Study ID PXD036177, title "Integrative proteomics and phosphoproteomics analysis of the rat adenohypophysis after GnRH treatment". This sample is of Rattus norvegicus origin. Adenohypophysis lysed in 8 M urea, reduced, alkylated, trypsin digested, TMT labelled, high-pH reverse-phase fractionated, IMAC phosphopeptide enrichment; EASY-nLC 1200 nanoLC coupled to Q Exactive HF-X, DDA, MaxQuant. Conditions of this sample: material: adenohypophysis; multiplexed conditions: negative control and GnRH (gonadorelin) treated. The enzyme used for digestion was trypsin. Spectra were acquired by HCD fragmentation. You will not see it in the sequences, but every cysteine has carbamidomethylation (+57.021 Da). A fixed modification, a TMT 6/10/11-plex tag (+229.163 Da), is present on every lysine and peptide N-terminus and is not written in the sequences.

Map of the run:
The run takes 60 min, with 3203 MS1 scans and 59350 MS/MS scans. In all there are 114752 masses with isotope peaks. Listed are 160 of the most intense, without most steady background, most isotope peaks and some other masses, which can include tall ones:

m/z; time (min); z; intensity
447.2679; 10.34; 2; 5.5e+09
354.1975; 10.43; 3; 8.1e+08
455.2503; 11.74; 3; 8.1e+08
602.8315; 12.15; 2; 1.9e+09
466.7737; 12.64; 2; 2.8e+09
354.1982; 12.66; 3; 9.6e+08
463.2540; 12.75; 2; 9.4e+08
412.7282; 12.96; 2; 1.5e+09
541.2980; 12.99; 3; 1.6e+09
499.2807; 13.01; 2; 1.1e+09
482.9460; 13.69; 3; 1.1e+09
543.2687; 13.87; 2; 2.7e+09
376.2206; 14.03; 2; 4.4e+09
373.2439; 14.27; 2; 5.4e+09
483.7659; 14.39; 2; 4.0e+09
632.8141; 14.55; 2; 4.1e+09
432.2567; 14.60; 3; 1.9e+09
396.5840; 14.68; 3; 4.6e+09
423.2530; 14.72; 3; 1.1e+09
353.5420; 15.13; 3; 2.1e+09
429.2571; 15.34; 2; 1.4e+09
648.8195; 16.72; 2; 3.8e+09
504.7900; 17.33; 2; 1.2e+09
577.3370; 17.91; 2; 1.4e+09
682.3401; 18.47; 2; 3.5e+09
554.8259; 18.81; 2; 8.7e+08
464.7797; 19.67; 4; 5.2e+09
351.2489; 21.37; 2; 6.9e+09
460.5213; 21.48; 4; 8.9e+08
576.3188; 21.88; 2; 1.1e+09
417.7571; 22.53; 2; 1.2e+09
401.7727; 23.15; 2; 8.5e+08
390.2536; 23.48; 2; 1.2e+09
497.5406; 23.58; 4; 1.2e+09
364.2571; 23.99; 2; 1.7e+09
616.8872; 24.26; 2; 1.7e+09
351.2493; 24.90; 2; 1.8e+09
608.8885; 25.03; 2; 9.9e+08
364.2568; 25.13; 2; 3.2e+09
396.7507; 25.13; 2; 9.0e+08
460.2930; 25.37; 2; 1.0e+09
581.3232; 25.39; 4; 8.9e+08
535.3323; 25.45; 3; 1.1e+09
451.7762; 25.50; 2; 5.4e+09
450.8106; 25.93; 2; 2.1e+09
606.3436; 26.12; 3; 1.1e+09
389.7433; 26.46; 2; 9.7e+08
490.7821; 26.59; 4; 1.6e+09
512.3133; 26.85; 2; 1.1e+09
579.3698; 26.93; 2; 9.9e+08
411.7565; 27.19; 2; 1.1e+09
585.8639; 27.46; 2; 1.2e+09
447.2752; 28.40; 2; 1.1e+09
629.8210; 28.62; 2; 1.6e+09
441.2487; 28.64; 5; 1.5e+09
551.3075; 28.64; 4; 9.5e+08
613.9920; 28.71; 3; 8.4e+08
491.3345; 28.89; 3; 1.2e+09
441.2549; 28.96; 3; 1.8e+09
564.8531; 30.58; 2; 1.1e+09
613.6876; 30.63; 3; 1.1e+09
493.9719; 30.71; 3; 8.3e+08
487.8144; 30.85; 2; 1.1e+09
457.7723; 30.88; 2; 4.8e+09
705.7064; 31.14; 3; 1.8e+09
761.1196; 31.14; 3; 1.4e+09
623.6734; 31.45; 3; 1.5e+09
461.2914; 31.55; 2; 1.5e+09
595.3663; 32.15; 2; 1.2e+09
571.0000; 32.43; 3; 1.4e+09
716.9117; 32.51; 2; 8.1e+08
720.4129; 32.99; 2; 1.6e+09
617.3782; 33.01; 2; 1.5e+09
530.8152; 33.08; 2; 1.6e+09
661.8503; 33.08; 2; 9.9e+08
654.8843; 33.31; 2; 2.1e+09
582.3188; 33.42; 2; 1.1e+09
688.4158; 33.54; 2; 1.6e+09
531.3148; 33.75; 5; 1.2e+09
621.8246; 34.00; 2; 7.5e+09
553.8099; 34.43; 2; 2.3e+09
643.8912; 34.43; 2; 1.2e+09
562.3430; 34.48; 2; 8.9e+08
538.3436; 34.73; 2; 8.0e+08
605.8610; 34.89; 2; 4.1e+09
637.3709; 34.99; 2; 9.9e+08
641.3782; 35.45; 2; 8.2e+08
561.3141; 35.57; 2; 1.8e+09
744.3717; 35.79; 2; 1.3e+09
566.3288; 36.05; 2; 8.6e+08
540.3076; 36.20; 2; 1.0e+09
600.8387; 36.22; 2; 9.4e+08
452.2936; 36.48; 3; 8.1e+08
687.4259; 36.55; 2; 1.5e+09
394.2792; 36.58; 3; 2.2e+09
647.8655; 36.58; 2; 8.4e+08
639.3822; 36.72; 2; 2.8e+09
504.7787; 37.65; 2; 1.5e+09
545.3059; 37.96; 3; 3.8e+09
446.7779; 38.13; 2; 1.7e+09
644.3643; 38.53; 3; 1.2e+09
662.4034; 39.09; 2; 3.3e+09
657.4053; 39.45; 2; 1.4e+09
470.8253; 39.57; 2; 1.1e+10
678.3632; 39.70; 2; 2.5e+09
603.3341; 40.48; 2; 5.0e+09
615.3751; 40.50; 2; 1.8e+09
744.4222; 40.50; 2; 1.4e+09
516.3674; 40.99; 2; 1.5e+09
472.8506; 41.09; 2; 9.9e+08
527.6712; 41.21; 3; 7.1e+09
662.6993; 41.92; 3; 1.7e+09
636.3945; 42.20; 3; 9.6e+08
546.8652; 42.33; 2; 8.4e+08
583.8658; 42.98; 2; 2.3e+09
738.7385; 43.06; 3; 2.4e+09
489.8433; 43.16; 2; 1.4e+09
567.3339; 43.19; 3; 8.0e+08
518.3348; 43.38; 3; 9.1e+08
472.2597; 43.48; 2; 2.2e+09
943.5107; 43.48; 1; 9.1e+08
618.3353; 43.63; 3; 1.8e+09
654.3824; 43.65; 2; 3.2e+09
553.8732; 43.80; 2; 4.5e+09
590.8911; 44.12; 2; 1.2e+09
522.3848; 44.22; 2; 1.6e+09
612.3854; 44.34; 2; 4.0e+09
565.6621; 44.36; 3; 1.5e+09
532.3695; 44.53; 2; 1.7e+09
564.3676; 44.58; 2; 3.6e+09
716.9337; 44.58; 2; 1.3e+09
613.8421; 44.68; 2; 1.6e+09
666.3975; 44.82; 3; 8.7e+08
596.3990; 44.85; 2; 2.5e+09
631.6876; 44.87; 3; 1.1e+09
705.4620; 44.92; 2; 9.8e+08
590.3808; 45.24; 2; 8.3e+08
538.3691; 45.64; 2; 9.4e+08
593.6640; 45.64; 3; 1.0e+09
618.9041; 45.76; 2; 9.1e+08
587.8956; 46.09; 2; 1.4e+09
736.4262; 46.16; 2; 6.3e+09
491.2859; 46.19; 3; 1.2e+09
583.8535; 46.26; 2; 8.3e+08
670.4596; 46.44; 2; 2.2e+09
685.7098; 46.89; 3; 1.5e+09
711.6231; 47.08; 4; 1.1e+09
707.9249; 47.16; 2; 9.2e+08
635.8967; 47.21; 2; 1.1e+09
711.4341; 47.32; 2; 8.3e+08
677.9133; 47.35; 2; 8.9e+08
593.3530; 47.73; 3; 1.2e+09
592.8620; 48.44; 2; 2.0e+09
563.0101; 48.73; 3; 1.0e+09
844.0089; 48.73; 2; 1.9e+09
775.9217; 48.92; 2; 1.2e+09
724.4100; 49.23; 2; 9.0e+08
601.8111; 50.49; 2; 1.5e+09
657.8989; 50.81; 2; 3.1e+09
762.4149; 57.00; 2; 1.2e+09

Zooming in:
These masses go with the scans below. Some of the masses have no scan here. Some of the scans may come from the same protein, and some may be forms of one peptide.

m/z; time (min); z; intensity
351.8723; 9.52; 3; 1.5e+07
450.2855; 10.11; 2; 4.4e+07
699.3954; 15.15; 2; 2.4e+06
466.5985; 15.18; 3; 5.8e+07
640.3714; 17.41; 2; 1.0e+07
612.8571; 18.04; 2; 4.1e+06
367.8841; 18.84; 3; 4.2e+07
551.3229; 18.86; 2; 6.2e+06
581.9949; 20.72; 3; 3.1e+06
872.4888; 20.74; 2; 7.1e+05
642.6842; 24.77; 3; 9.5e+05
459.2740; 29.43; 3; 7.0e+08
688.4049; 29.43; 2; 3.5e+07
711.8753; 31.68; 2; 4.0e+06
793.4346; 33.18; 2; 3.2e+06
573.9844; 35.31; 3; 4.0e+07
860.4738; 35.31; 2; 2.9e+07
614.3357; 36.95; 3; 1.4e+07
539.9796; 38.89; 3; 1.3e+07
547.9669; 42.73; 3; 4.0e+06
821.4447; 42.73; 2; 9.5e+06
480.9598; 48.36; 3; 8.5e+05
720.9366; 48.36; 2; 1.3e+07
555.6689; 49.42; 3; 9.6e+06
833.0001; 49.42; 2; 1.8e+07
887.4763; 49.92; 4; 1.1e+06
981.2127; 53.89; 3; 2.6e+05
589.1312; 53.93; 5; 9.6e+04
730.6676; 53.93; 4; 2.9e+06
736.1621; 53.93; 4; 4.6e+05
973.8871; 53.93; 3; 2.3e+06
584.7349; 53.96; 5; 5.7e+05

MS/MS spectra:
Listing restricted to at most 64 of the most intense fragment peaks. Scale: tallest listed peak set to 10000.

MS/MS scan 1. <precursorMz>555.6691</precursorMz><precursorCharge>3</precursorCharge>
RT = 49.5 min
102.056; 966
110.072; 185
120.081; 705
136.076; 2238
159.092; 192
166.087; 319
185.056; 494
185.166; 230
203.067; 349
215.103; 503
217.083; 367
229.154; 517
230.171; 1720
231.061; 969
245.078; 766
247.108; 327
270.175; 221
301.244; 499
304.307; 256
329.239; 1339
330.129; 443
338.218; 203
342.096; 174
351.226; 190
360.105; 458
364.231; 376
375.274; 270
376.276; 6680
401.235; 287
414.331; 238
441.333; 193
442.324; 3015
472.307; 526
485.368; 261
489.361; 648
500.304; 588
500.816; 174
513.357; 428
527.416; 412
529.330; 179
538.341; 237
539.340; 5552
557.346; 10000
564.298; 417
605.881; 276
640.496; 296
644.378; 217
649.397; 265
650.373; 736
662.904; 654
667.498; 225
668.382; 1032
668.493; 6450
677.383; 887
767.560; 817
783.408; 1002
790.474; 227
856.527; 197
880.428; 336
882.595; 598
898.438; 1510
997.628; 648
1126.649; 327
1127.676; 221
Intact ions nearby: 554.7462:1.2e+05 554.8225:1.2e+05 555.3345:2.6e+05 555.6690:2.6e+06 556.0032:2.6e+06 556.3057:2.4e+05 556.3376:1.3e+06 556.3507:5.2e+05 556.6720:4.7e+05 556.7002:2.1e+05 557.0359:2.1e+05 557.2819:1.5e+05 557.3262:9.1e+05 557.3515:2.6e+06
Labelled peaks: 376.276 y1 +K | 539.340 y2 +Y | 270.175 y2++ | 668.382 y3 +E | 783.408 y4 +D | 898.438 y5 +D | 329.239 b1 +V | 442.324 b2 +L | 668.493 b4 +LL | 767.560 b5 +V | 882.595 b6 +D | 1126.649 b8 +DE | 650.373 y3-H2O | 880.428 y5-H2O | 301.244 a1 | 414.331 a2 | 527.416 a3 | 640.496 a4 | 203.067 int(DD-CO) | 215.103 int(VD) | 217.083 int(DE-CO) | 231.061 int(DD) | 245.078 int(DE) | 330.129 int(VDD) | 342.096 int(DDE-H2O) | 360.105 int(DDE) | 102.056 imm(E) | 136.076 imm(Y) | 230.171 tag ion
Putative IDs:
* VLLLVDDEYK, 99%

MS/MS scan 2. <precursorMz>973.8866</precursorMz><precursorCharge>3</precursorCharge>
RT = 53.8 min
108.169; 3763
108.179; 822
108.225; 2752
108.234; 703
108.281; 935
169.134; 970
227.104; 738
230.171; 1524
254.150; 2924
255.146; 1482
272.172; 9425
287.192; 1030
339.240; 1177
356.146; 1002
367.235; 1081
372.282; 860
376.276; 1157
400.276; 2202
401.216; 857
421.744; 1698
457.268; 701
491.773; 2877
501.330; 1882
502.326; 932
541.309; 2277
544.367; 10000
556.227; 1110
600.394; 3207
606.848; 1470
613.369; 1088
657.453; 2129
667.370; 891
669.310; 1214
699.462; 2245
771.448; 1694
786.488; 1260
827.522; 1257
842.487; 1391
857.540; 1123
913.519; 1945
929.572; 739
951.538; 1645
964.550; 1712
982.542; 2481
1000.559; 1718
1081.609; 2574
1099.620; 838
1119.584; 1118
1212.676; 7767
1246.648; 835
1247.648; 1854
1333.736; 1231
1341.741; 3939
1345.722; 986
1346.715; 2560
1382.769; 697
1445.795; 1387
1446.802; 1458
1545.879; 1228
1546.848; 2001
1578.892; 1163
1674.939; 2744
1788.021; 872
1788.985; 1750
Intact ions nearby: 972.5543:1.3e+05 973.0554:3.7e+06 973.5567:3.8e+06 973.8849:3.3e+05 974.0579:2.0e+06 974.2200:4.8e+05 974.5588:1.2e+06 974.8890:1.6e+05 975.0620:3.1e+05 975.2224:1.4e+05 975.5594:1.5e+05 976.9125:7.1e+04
Labelled peaks: 376.276 y1 +K | 544.367 y3 +PA | 657.453 y4 +L | 786.488 y5 +E | 857.540 y6 +A | 1212.676 y9 +PEE | 606.848 y9++ | 1382.769 y11 +GL | 1578.892 y13 +PV | 771.448 b5 | 842.487 b6 +A | 913.519 b7 +A | 1000.559 b8 +S | 1099.620 b9 +V | 1341.741 b11 +LE | 951.538 y16-H2O++ | 982.542 b8-H2O | 1081.609 b9-H2O | 254.150 int(PVG) | 356.146 int(PEE) | 367.235 int(PVGL) | 556.227 int(PEEAE) | 669.310 int(PEEAEL) | 230.171 tag ion
Putative IDs:
* EVLAEAASVLEPVGLPEEAELPAK, 99%
Likely interfering peptide: GLTVVQTFQELVEPR, 2+, precursor 973.05. Ions: 272.172 y2 | 400.276 b2 | 401.216 y3 | 600.394 b4 | 613.369 y5 | 699.462 b5 | 827.522 b6 | 1246.648 y10

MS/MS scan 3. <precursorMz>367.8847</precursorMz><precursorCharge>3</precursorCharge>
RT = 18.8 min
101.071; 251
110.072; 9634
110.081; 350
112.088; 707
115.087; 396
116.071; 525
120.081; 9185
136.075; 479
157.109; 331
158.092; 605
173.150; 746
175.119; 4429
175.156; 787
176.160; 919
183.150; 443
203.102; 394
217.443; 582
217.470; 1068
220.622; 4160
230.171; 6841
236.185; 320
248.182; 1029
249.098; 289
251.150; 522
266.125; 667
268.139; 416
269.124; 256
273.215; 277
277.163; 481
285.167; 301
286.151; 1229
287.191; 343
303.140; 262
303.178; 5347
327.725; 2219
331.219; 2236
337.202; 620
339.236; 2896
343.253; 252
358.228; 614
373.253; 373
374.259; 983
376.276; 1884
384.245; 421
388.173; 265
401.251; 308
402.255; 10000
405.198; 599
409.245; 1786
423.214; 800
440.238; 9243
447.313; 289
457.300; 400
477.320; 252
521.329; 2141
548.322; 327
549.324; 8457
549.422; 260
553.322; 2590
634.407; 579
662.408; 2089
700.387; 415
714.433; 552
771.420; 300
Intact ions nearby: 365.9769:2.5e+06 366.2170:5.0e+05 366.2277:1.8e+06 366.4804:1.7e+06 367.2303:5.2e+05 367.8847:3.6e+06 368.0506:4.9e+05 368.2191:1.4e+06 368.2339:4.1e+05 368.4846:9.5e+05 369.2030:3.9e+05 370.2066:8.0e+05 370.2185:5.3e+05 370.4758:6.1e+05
Labelled peaks: 175.119 y1 +R | 303.178 y2 +Q | 440.238 y3 +H | 220.622 y3++ | 553.322 y4 +L | 277.163 y4++ | 700.387 y5 +F | 771.420 y6 +A | 331.219 b1 +T | 402.255 b2 +A | 549.324 b3 +F | 662.408 b4 +L | 157.109 y1-H2O | 158.092 y1-NH3 | 285.167 y2-H2O | 286.151 y2-NH3 | 423.214 y3-NH3 | 384.245 b2-H2O | 374.259 a2 | 521.329 a3 | 251.150 int(LH) | 266.125 int(HQ) | 101.071 imm(Q) | 110.072 imm(H) | 112.088 imm(R-NH3) | 120.081 imm(F) | 230.171 tag ion
Putative IDs:
* TAFLHQR, 99%

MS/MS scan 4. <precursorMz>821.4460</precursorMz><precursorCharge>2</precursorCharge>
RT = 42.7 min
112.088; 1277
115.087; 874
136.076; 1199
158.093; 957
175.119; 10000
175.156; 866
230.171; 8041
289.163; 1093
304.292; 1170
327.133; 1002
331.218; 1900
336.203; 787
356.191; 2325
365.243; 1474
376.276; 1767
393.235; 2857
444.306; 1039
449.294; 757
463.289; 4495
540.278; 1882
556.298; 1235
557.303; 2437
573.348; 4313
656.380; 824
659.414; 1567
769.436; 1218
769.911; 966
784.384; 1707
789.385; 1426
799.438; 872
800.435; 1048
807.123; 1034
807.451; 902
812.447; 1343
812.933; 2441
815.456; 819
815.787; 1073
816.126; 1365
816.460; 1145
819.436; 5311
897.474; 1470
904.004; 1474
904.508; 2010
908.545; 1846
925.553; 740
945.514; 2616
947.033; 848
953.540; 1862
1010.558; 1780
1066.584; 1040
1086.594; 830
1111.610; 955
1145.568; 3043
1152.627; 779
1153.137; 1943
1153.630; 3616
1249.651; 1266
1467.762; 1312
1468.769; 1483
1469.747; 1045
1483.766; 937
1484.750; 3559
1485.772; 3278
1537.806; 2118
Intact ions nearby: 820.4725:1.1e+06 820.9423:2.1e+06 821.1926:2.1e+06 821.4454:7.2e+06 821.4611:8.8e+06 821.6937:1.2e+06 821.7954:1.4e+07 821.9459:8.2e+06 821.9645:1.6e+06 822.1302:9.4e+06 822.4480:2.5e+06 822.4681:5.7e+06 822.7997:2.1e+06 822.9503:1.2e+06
Labelled peaks: 175.119 y1 +R | 1086.594 y9 | 1249.651 y10 +Y | 393.235 b1 +Y | 556.298 b2 +Y | 784.384 b4 +NN | 897.474 b5 +L | 1010.558 b6 +L | 1111.610 b7 +T | 1467.762 b10 +IQD | 158.093 y1-NH3 | 365.243 a1 | 812.447 parent-H2O++ | 812.933 parent-NH3++ | 112.088 imm(R-NH3) | 136.076 imm(Y) | 230.171 tag ion | 1468.769 b10 M+1
Putative IDs:
* YYNNLLTIQDR, 99%

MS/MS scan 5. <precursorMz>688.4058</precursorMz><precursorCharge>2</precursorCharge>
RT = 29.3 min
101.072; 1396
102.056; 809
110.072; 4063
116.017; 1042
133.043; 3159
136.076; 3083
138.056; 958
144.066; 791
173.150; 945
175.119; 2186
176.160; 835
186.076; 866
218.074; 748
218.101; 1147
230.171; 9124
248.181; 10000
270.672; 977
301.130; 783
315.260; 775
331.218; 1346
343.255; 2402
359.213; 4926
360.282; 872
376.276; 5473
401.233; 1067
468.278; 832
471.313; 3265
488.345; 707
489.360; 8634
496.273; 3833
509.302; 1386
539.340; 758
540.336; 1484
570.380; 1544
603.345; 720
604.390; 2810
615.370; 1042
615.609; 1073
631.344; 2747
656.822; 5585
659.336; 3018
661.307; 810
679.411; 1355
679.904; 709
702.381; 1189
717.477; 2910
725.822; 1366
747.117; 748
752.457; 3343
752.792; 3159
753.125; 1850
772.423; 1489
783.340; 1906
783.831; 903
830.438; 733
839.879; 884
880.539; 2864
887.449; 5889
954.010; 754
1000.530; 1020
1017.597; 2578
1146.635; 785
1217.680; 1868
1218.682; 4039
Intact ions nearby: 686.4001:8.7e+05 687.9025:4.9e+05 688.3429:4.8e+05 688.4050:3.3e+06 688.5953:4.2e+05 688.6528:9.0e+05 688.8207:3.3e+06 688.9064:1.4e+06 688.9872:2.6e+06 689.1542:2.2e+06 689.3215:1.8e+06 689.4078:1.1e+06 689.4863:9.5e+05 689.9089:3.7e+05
Labelled peaks: 376.276 y1 +K | 489.360 y2 +L | 604.390 y3 +D | 717.477 y4 +I | 880.539 y5 +Y | 1017.597 y6 +H | 509.302 y6++ | 359.213 b1 +E | 496.273 b2 +H | 659.336 b3 +Y | 772.423 b4 +I | 887.449 b5 +D | 1000.530 b6 +L | 331.218 a1 | 468.278 a2 | 631.344 a3 | 301.130 int(HY) | 102.056 imm(E) | 110.072 imm(H) | 136.076 imm(Y) | 230.171 tag ion
Putative IDs:
* EHYIDLK, 99%

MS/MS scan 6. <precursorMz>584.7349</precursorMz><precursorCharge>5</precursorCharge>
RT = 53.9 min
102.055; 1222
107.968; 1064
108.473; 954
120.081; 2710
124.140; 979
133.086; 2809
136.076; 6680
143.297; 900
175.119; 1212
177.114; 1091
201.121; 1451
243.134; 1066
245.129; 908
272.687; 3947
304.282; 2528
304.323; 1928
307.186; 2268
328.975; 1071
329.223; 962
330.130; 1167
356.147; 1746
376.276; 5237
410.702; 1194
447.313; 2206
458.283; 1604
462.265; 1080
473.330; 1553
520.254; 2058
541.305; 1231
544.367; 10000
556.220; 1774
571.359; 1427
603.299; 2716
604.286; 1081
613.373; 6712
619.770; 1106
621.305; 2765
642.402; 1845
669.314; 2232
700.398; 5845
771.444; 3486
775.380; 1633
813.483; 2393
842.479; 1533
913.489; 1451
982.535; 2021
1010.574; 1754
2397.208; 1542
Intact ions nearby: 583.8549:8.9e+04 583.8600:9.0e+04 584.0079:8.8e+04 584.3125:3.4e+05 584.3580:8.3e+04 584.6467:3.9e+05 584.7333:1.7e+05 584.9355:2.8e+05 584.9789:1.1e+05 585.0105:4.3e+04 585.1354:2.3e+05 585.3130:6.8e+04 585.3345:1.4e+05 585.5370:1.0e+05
The same neutral mass as scan 2, at another charge and at about the same time. Recurring here: that scan's b5, b6, y1 and y3.
Labelled peaks: 376.276 y1 +K | 447.313 y2 +A | 544.367 y3 +P | 272.687 y3++ | 329.223 y4++ +L | 458.283 b2 +EV | 571.359 b3 +L | 642.402 b4 +A | 771.444 b5 +E | 842.479 b6 +A | 982.535 b8-H2O | 330.130 int(EEA) | 356.147 int(PEE) | 102.055 imm(E)
Putative IDs:
* EVLAEAASVLEPVGLPEEAELPAK, 90%

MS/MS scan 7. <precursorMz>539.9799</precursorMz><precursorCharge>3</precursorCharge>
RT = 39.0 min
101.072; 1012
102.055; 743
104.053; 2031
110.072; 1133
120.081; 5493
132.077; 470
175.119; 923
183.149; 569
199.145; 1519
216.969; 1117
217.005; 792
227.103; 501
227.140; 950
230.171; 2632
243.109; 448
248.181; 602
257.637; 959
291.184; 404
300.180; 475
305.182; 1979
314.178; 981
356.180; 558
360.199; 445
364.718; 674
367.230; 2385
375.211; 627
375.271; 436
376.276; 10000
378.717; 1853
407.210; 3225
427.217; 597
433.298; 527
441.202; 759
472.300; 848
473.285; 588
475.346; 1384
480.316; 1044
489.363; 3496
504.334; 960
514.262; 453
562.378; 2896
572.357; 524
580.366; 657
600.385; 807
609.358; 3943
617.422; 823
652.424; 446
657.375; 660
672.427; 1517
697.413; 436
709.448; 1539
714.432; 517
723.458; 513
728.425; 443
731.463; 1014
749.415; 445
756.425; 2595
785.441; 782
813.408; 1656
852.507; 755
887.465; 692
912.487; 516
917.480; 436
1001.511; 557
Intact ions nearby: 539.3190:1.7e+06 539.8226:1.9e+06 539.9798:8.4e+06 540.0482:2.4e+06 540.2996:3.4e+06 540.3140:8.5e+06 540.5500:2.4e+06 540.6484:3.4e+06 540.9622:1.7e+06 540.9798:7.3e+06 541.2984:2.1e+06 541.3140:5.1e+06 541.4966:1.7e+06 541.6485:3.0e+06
Labelled peaks: 376.276 y1 +K | 489.363 y2 +L | 617.422 y3 +Q | 731.463 y4 +N | 367.230 b1 +H | 480.316 b2 +L | 609.358 b3 +E | 305.182 b3++ | 756.425 b4 +F | 378.717 b4++ | 887.465 b5 +M | 1001.511 b6 +N | 714.432 y4-NH3 | 243.109 int(NQ) | 101.072 imm(Q) | 102.055 imm(E) | 104.053 imm(M) | 110.072 imm(H) | 120.081 imm(F) | 230.171 tag ion
Putative IDs:
* HLEFMNQLK, 99%

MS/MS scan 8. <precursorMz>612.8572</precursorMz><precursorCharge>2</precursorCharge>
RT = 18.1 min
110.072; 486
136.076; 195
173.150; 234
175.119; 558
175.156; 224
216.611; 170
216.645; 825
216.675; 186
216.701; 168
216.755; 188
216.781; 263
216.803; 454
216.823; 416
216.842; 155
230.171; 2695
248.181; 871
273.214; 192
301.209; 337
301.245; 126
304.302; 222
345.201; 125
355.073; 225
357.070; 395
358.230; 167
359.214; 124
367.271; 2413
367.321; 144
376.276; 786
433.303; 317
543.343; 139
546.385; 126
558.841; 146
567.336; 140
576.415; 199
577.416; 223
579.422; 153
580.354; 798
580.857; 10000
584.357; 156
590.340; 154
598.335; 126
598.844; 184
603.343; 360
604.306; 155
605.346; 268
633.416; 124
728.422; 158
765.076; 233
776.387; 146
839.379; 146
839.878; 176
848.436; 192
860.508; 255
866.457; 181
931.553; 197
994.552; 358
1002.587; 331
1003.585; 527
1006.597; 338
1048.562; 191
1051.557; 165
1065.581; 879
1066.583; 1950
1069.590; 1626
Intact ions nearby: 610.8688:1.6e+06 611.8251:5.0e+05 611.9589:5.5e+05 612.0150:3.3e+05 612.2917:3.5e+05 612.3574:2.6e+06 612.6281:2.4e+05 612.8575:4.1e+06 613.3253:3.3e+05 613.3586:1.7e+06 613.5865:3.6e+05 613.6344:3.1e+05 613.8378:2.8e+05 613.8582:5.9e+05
Labelled peaks: 433.303 y2 +KG | 546.385 y3 +L | 633.416 y4 +S | 301.209 b1 +A | 358.230 b2 +G | 860.508 y7-CH4SO | 728.422 b6-CH4SO | 273.214 a1 | 580.857 parent-CH4SO++ | 230.171 tag ion
Putative IDs:
* AGM[Oxidation]SSLKG, 75%

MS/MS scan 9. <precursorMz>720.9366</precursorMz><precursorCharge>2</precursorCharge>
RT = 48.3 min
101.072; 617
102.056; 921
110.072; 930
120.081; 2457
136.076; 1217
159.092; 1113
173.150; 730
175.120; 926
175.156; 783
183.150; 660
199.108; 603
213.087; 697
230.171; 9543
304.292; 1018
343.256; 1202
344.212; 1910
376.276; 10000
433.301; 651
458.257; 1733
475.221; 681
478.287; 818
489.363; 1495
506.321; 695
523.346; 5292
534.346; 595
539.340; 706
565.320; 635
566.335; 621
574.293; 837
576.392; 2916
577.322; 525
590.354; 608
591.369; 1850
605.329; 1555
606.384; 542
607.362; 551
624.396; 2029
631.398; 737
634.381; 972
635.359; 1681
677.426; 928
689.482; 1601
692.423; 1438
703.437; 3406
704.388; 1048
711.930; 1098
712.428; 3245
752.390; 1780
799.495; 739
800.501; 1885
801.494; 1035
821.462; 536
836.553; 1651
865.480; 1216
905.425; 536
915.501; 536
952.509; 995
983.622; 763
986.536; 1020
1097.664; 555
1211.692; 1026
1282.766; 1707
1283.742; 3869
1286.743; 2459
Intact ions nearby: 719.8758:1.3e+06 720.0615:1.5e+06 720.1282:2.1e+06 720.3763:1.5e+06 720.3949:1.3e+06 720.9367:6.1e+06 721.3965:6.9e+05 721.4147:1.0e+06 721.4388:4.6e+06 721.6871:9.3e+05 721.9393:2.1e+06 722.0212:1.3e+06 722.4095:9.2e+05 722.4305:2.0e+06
Labelled peaks: 376.276 y1 +K | 489.363 y2 +L | 576.392 y3 +S | 689.482 y4 +L | 836.553 y5 +F | 983.622 y6 +F | 1097.664 y7 +N | 344.212 b1 +N | 458.257 b2 +N | 605.329 b3 +F | 752.390 b4 +F | 865.480 b5 +L | 952.509 b6 +S | 577.322 a3 | 711.930 parent-H2O++ | 712.428 parent-NH3++ | 120.081 imm(F) | 230.171 tag ion
Putative IDs:
* NNFFLSLK, 99%

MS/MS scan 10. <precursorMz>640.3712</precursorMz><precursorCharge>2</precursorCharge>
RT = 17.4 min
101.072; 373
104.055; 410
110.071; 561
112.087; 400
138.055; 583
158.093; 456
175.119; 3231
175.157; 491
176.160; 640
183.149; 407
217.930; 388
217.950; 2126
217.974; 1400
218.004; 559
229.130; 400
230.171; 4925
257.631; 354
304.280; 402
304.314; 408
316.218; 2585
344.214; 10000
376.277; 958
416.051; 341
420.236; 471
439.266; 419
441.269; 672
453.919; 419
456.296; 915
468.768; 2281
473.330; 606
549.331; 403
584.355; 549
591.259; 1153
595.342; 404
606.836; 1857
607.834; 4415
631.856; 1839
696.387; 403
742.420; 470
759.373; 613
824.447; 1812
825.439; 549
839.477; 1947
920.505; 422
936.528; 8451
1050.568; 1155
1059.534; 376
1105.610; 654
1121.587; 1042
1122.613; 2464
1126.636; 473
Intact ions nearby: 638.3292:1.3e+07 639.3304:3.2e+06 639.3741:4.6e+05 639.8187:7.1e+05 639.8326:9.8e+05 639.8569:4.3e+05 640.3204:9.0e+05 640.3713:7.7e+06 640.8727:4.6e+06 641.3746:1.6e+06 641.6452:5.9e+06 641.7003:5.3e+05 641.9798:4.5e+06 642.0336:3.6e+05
Labelled peaks: 175.119 y1 +R | 456.296 y4 +PIA | 584.355 y5 +Q | 742.420 y7 +GT | 839.477 y8 +P | 420.236 y8++ | 936.528 y9 +P | 468.768 y9++ | 344.214 b1 +N | 441.269 b2 +P | 595.342 b4 +PG | 696.387 b5 +T | 824.447 b6 +Q | 1105.610 b9 +PIA | 158.093 y1-NH3 | 229.130 y2-NH3 | 439.266 y4-NH3 | 316.218 a1 | 631.856 parent-NH3++ | 101.072 imm(Q) | 112.087 imm(R-NH3) | 230.171 tag ion
Putative IDs:
* NPPGTQPIAR, 99%

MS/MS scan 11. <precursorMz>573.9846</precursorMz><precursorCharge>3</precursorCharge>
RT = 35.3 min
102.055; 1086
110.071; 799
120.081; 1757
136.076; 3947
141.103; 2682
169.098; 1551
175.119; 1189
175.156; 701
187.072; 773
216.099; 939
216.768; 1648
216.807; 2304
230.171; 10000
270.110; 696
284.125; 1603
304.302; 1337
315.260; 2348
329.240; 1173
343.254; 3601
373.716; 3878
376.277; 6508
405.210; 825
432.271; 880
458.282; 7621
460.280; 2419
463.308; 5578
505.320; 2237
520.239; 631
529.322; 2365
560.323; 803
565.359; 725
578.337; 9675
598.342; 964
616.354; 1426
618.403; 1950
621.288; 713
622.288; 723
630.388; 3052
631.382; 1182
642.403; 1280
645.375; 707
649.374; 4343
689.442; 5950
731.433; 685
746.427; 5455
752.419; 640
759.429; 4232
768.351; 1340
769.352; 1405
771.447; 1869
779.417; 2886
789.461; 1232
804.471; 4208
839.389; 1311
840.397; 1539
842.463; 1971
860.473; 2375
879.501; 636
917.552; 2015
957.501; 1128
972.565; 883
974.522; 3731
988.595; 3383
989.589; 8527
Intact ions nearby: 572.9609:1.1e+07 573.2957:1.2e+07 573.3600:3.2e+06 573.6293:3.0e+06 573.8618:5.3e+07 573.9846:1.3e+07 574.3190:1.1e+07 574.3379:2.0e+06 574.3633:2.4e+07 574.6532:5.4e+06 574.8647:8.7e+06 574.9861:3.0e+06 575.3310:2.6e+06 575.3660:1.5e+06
Labelled peaks: 376.277 y1 +K | 463.308 y2 +S | 578.337 y3 +D | 649.374 y4 +A | 746.427 y5 +P | 373.716 y5++ | 329.240 b1 +V | 460.280 b2 +M | 630.388 b4 +LG | 759.429 b5 +E | 860.473 b6 +T | 974.522 b7 +N | 560.323 y3-H2O | 842.463 b6-H2O | 957.501 b7-NH3 | 731.433 a5 | 284.125 int(PAD) | 102.055 imm(E) | 230.171 tag ion
Putative IDs:
* VMLGETNPADSK, 99%

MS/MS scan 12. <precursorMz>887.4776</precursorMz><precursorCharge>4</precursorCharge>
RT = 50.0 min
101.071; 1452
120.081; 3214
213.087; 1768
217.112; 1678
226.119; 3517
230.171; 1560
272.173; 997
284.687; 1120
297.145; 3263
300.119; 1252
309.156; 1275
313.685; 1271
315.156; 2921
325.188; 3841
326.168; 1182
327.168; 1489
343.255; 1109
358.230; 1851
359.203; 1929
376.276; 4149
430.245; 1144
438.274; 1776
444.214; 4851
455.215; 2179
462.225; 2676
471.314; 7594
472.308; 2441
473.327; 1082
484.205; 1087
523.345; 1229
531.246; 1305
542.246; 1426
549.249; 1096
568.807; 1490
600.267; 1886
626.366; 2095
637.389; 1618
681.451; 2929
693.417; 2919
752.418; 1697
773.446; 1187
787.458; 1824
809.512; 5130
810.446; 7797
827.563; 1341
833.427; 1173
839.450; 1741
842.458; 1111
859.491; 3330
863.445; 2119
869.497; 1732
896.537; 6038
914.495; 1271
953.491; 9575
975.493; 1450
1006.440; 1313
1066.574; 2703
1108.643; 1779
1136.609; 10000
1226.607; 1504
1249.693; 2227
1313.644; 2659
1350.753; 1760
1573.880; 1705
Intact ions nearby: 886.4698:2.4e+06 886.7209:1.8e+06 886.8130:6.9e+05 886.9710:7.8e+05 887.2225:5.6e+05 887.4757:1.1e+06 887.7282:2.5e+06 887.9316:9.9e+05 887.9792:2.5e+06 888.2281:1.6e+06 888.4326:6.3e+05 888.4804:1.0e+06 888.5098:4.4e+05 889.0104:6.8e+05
Labelled peaks: 359.203 y3 +PSR | 430.245 y4 +A | 626.366 y6 +PV | 313.685 y6++ | 810.446 y8 +PS | 1136.609 y11 +PTQ | 568.807 y11++ | 1249.693 y12 +L | 1573.880 y15 +PQV | 358.230 b1 +Q | 471.314 b2 +I | 681.451 b4 +PL | 809.512 b5 +Q | 896.537 b6 +S | 1350.753 b10 | 842.458 y16-H2O++ | 300.119 int(SPD) | 309.156 int(PTQ-H2O) | 325.188 int(PQV) | 327.168 int(PTQ) | 438.274 int(PQVL) | 455.215 int(PDLE) | 101.071 imm(Q) | 120.081 imm(F) | 230.171 tag ion
Putative IDs:
* QIPLQSPDLEFGSGFQPQVLPTQPSPVAPSR, 90%

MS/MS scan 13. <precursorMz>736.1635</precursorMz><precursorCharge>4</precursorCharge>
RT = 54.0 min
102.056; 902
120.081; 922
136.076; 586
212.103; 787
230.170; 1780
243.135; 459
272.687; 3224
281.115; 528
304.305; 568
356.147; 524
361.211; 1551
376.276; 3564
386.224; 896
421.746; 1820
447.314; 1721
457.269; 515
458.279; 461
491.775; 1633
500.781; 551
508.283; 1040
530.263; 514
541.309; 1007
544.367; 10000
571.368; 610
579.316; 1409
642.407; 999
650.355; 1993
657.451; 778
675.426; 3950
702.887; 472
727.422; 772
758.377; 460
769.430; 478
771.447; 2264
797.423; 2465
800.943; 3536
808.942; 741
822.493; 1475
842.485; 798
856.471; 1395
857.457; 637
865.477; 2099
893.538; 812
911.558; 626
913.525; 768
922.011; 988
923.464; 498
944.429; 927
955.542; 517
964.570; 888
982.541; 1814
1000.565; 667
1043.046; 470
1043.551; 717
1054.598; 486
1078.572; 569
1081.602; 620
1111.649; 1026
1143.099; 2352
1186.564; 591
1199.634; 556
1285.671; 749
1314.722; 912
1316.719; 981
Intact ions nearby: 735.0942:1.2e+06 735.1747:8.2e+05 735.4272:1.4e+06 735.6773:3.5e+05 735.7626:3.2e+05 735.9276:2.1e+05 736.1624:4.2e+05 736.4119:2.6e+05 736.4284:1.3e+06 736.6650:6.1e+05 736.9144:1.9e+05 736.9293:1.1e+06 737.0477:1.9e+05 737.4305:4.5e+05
Against scan 6, this peptide measures about 21.99 Da heavier. Recurring here: that scan's b3, b4, b5, b6, y1, y2, y3 and y3++.
Labelled peaks: 376.276 y1 +K | 447.314 y2 +A | 544.367 y3 +P | 272.687 y3++ | 657.451 y4 +L | 702.887 y11++ | 800.943 y13++ +PV | 865.477 y14++ +E | 922.011 y15++ +L | 458.279 b2 +EV | 571.368 b3 +L | 642.407 b4 +A | 771.447 b5 +E | 842.485 b6 +A | 913.525 b7 +A | 1000.565 b8 +S | 856.471 y14-H2O++ | 982.541 b8-H2O | 1081.602 b9-H2O | 243.135 int(LE) | 102.056 imm(E) | 230.170 tag ion
Putative IDs:
* EVLAEAASVLEPVGLPEEAELPAK, carrying a sodium ion in place of a proton (+21.982 Da) at an undetermined site, 90%

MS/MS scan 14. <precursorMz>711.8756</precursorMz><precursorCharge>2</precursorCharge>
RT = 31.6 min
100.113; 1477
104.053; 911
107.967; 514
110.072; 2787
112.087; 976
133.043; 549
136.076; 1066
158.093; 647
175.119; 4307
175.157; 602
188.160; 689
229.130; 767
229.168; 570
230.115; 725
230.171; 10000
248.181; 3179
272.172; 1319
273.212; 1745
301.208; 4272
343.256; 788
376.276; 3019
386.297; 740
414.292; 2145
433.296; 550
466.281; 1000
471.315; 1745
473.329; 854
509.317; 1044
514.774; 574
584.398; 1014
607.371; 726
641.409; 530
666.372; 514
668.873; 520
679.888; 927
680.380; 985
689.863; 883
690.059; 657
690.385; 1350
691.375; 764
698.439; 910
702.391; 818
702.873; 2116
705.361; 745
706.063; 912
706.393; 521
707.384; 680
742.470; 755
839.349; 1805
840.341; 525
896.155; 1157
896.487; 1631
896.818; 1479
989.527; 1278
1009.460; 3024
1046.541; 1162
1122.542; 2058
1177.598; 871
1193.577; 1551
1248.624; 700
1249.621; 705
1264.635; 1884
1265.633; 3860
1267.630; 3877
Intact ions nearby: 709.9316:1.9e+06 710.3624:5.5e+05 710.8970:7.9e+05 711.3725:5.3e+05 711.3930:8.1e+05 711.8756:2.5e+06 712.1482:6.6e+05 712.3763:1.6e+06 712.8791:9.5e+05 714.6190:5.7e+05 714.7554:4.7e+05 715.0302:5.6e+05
Labelled peaks: 175.119 y1 +R | 839.349 y8 | 1009.460 y10 +GL | 1122.542 y11 +L | 301.208 b1 +A | 414.292 b2 +L | 471.315 b3 +G | 584.398 b4 +L | 641.409 b5 +G | 742.470 b6 +T | 989.527 b8 +CS | 1046.541 b9 +G | 1177.598 b10 +M | 1248.624 b11 +A | 158.093 y1-NH3 | 229.130 y2-NH3 | 273.212 a1 | 386.297 a2 | 702.873 parent-H2O++ | 104.053 imm(M) | 112.087 imm(R-NH3) | 133.043 imm(C(cam)) | 230.171 tag ion | 1249.621 b11 M+1
Putative IDs:
* ALGLGTCSGMAR, 99%

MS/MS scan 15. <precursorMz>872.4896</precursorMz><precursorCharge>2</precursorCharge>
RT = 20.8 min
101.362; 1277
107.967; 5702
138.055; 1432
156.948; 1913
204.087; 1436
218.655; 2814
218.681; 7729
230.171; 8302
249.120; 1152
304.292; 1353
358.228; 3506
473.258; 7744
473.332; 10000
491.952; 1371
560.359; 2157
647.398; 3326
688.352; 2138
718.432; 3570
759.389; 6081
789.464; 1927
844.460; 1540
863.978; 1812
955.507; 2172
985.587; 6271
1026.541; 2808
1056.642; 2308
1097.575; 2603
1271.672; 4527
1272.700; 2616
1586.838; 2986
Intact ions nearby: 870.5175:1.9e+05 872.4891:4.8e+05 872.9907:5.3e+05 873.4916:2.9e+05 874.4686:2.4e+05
Labelled peaks: 473.332 y2 +PK | 560.359 y3 +S | 647.398 y4 +S | 718.432 y5 +A | 789.464 y6 +A | 985.587 y8 +PV | 1056.642 y9 +A | 358.228 b1 +Q | 473.258 b2 +D | 688.352 b5 +GGT | 759.389 b6 +A | 955.507 b8 +PV | 1026.541 b9 +A | 1097.575 b10 +A | 863.978 parent-NH3++ | 230.171 tag ion
Putative IDs:
* QDGGTAPVAASSPK, 99%

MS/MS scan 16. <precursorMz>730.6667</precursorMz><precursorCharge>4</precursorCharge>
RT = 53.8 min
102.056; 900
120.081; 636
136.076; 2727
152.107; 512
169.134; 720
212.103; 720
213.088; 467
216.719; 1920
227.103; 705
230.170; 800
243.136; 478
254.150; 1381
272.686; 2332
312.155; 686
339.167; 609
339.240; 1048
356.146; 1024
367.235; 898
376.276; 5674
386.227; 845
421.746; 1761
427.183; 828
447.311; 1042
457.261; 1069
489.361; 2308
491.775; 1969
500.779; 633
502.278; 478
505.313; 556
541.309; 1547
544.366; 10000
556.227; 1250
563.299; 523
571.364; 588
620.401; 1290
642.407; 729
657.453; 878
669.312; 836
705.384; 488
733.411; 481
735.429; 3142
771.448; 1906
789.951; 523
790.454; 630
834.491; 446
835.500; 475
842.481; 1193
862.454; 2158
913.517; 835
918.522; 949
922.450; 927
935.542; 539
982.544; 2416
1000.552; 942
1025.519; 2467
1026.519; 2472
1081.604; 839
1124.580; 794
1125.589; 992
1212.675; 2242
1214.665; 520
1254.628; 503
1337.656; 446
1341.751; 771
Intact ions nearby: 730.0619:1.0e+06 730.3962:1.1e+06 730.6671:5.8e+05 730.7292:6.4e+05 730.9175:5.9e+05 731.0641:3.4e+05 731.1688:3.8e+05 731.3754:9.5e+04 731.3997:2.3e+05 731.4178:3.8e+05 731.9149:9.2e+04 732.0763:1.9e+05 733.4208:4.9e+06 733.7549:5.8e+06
Same neutral mass as scan 2, in a different charge state and at about the same time. Recurring here: scan 2's b6, b7, b8, b11, y1, y3, y4 and y9.
Labelled peaks: 376.276 y1 +K | 447.311 y2 +A | 544.366 y3 +P | 272.686 y3++ | 657.453 y4 +L | 1212.675 y9 | 789.951 y13++ | 571.364 b3 +EVL | 642.407 b4 +A | 771.448 b5 +E | 842.481 b6 +A | 913.517 b7 +A | 1000.552 b8 +S | 1341.751 b11 +VLE | 982.544 b8-H2O | 1081.604 b9-H2O | 254.150 int(PVG) | 356.146 int(PEE) | 367.235 int(PVGL) | 427.183 int(PEEA) | 556.227 int(PEEAE) | 669.312 int(PEEAEL) | 102.056 imm(E) | 230.170 tag ion | 790.454 y13++ M+1
Putative IDs:
* EVLAEAASVLEPVGLPEEAELPAK, 99%
Likely interfering peptide: QFIDEYVETVDMLK, 3+, precursor 730.06. Ions: 489.361 y2 | 620.401 y3 | 733.411 b4 | 735.429 y4 | 834.491 y5 | 862.454 b5 | 935.542 y6 | 1025.519 b6 | 1124.580 b7

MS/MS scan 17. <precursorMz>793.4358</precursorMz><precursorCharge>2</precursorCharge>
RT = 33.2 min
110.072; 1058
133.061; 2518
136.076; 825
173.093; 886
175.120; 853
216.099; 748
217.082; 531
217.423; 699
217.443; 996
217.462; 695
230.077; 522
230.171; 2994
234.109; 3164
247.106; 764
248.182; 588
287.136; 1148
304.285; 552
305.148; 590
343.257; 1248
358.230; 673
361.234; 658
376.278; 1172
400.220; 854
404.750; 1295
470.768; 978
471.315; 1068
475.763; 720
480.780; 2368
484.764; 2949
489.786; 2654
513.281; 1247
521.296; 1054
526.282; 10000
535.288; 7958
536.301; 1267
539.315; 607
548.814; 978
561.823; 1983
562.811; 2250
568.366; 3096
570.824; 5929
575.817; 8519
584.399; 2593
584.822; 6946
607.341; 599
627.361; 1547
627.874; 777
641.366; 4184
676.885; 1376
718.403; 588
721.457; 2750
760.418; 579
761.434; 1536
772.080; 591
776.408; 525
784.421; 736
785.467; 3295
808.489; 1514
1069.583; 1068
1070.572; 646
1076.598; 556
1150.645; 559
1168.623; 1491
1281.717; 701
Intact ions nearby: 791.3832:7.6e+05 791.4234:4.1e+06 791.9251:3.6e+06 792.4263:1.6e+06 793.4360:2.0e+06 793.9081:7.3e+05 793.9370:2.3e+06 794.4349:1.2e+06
Labelled peaks: 133.061 y1 +N | 234.109 y2 +T | 305.148 y3 +A | 358.230 b1 +Q | 471.315 b2 +L | 584.399 b3 +L | 721.457 b4 +H | 808.489 b5 +S | 484.764 b6++ +C | 535.288 b7++ +T | 584.822 b8++ +V | 1281.717 b9 +I | 641.366 b9++ | 676.885 b10++ +A | 216.099 y2-H2O | 217.082 y2-NH3 | 287.136 y3-H2O | 400.220 y4-H2O | 475.763 b6-H2O++ | 526.282 b7-H2O++ | 575.817 b8-H2O++ | 718.403 b11-H2O++ | 173.093 int(AT) | 110.072 imm(H) | 230.171 tag ion
Putative IDs:
* QLLHSCTVIATN, 99%

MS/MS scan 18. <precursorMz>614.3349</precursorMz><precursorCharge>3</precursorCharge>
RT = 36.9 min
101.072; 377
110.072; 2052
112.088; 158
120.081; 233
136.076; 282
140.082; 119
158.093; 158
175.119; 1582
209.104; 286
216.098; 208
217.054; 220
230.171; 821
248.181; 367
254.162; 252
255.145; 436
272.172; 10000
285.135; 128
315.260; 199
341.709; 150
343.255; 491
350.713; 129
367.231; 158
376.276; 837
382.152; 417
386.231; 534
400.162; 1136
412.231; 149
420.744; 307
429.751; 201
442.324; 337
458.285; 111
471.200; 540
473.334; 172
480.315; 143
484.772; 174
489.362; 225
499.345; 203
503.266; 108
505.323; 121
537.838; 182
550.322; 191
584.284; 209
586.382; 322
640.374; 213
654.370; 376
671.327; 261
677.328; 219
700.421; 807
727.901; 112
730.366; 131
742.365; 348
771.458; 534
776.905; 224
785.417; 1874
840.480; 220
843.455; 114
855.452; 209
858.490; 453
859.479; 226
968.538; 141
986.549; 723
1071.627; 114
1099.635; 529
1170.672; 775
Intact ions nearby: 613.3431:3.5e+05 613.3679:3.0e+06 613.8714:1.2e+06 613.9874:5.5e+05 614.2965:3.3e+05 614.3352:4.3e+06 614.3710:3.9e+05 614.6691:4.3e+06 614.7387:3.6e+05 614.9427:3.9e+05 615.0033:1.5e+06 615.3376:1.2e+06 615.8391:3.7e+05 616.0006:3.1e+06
Labelled peaks: 175.119 y1 +R | 272.172 y2 +P | 671.327 y5 +HFD | 742.365 y6 +A | 855.452 y7 +L | 343.255 b1 +I | 442.324 b2 +V | 499.345 b3 +G | 586.382 b4 +S | 700.421 b5 +N | 771.458 b6 +A | 858.490 b7 +S | 986.549 b8 +Q | 1099.635 b9 +L | 1170.672 b10 +A | 654.370 b11++ +H | 727.901 b12++ +F | 785.417 b13++ +D | 158.093 y1-NH3 | 254.162 y2-H2O | 255.145 y2-NH3 | 840.480 b7-H2O | 968.538 b8-H2O | 776.905 b13-NH3++ | 315.260 a1 | 209.104 int(AH) | 216.098 int(SQ) | 285.135 int(HF) | 400.162 int(HFD) | 471.200 int(AHFD) | 101.072 imm(Q) | 110.072 imm(H) | 112.088 imm(R-NH3) | 120.081 imm(F) | 230.171 tag ion
Putative IDs:
* IVGSNASQLAHFDPR, 99%

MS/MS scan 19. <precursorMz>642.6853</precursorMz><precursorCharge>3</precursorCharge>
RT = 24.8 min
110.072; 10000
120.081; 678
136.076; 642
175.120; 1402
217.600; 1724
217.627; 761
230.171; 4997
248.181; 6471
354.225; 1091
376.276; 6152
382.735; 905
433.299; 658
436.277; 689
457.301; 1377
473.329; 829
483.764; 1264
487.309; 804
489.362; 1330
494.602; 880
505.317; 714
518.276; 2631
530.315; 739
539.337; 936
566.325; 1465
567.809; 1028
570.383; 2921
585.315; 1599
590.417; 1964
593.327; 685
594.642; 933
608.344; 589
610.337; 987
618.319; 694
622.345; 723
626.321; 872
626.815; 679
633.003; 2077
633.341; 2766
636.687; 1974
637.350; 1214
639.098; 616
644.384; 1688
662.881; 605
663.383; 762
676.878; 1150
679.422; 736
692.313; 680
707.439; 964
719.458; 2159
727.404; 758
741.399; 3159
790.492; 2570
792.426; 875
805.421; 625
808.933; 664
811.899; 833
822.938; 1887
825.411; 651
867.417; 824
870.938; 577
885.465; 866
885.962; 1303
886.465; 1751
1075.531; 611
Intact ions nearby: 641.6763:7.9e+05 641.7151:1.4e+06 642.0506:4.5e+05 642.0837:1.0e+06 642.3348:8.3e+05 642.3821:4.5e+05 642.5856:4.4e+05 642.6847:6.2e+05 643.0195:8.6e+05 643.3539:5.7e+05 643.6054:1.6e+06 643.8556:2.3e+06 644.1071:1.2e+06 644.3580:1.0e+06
Labelled peaks: 376.276 y1 +K | 505.317 y2 +E | 663.383 y4 +SA | 792.426 y5 +E | 457.301 b2 +NI | 570.383 b3 +I | 707.439 b4 +H | 354.225 b4++ | 382.735 b5++ +G | 483.764 b7++ +SD | 518.276 b8++ +S[Dehydrated] | 567.809 b9++ +V | 487.309 y2-H2O | 636.687 parent-H2O+++ | 110.072 imm(H) | 230.171 tag ion
Putative IDs:
* NIIHGSDS[Dehydrated]VESAEK, 80%
* NIIHGSD[Dehydrated]SVESAEK, 5%
* NIIHGS[Dehydrated]DSVESAEK, 5%
Too few site-determining ions to place the modification firmly.

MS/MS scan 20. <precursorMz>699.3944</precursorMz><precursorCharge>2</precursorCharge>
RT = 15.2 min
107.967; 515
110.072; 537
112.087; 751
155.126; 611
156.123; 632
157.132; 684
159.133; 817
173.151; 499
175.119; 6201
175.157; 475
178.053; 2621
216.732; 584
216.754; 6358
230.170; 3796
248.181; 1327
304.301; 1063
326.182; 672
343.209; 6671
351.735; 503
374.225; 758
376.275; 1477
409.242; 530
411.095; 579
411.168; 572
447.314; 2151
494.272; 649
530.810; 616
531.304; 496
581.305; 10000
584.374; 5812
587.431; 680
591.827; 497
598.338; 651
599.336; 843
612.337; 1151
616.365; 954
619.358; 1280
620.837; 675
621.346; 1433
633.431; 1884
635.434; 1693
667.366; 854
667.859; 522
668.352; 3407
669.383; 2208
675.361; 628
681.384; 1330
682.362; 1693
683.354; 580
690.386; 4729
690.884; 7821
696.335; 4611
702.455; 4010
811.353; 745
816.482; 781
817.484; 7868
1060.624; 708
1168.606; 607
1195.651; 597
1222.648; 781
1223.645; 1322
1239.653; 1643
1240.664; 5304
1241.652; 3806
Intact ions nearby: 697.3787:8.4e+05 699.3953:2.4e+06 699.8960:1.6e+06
Labelled peaks: 175.119 y1 +R | 494.272 y4 +VGY | 581.305 y5 +S | 696.335 y6 +D | 811.353 y7 +D | 587.431 b1 +K | 702.455 b2 +D | 817.484 b3 +D | 1060.624 b6 +SVG | 530.810 b6++ | 612.337 b7++ +Y | 690.386 parent-H2O++ | 690.884 parent-NH3++ | 112.087 imm(R-NH3) | 230.170 tag ion
Putative IDs:
* KDDSVGYR, 99%

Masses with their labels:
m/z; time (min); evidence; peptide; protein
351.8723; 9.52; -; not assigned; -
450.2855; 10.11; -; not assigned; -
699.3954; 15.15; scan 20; KDDSVGYR; Emc1
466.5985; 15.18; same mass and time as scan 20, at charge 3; KDDSVGYR; Emc1
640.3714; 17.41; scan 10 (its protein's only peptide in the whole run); NPPGTQPIAR; Nnat (rests on one peptide)
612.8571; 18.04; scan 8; AGM[Oxidation]SSLKG (uncertain); Cct6a, if the peptide is right
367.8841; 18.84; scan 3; TAFLHQR; St8sia3
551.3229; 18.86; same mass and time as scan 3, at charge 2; TAFLHQR; St8sia3
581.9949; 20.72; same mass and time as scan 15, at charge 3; QDGGTAPVAASSPK; Rbm15
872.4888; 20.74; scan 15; QDGGTAPVAASSPK; Rbm15
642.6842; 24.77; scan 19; NIIHGSDS[Dehydrated]VESAEK (site uncertain); Nme1 (or a close relative)
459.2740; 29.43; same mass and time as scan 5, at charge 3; EHYIDLK; Nme1
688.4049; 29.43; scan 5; EHYIDLK; Nme1
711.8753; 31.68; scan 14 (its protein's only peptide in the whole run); ALGLGTCSGMAR; Svop (rests on one peptide)
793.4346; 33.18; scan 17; QLLHSCTVIATN; Cct6a
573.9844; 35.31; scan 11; VMLGETNPADSK; Nme1 (or a close relative)
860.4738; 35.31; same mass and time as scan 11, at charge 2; VMLGETNPADSK; Nme1 (or a close relative)
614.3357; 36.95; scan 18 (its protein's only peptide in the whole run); IVGSNASQLAHFDPR; Gpd1 (rests on one peptide)
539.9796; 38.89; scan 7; HLEFMNQLK; Klc1
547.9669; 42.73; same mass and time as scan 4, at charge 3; YYNNLLTIQDR; St8sia3
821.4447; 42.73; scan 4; YYNNLLTIQDR; St8sia3
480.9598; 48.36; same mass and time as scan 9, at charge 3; NNFFLSLK; St8sia3
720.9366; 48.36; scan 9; NNFFLSLK; St8sia3
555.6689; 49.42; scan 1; VLLLVDDEYK; Emc1
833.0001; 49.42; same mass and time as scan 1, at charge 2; VLLLVDDEYK; Emc1
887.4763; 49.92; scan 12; QIPLQSPDLEFGSGFQPQVLPTQPSPVAPSR; Emc1
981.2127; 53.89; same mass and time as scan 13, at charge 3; EVLAEAASVLEPVGLPEEAELPAK and a sodium ion in place of a proton (+21.982 Da), position not fixed by the fragments; Zwint
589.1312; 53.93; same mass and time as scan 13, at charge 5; EVLAEAASVLEPVGLPEEAELPAK, carrying a sodium ion in place of a proton (+21.982 Da) at an undetermined site; Zwint
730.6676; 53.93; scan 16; EVLAEAASVLEPVGLPEEAELPAK; Zwint
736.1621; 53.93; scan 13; EVLAEAASVLEPVGLPEEAELPAK + a sodium ion in place of a proton (+21.982 Da) (site open); Zwint
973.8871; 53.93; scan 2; EVLAEAASVLEPVGLPEEAELPAK; Zwint
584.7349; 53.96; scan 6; EVLAEAASVLEPVGLPEEAELPAK; Zwint

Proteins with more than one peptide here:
- Scans 1, 12 and 20: 3 peptides of ER membrane protein complex subunit 1 (Emc1, A0A8I5ZYA8). These scans cover residues 258-288, 413-420 and 642-651 of its 996 residues.
- Scans 3, 4 and 9: 3 peptides of ST8 alpha-N-acetyl-neuraminide alpha-2,8-sialyltransferase 3 (St8sia3, G3V8D0). These scans cover residues 95-101 and 218-236 of its 380 residues.
- Scans 5, 11 and 19: 3 peptides of Nucleoside diphosphate kinase A (Nme1, Q05982). These scans cover residues 50-56, 89-100 and 115-128 of its 152 residues. 2 of the peptides could also come from a close relative.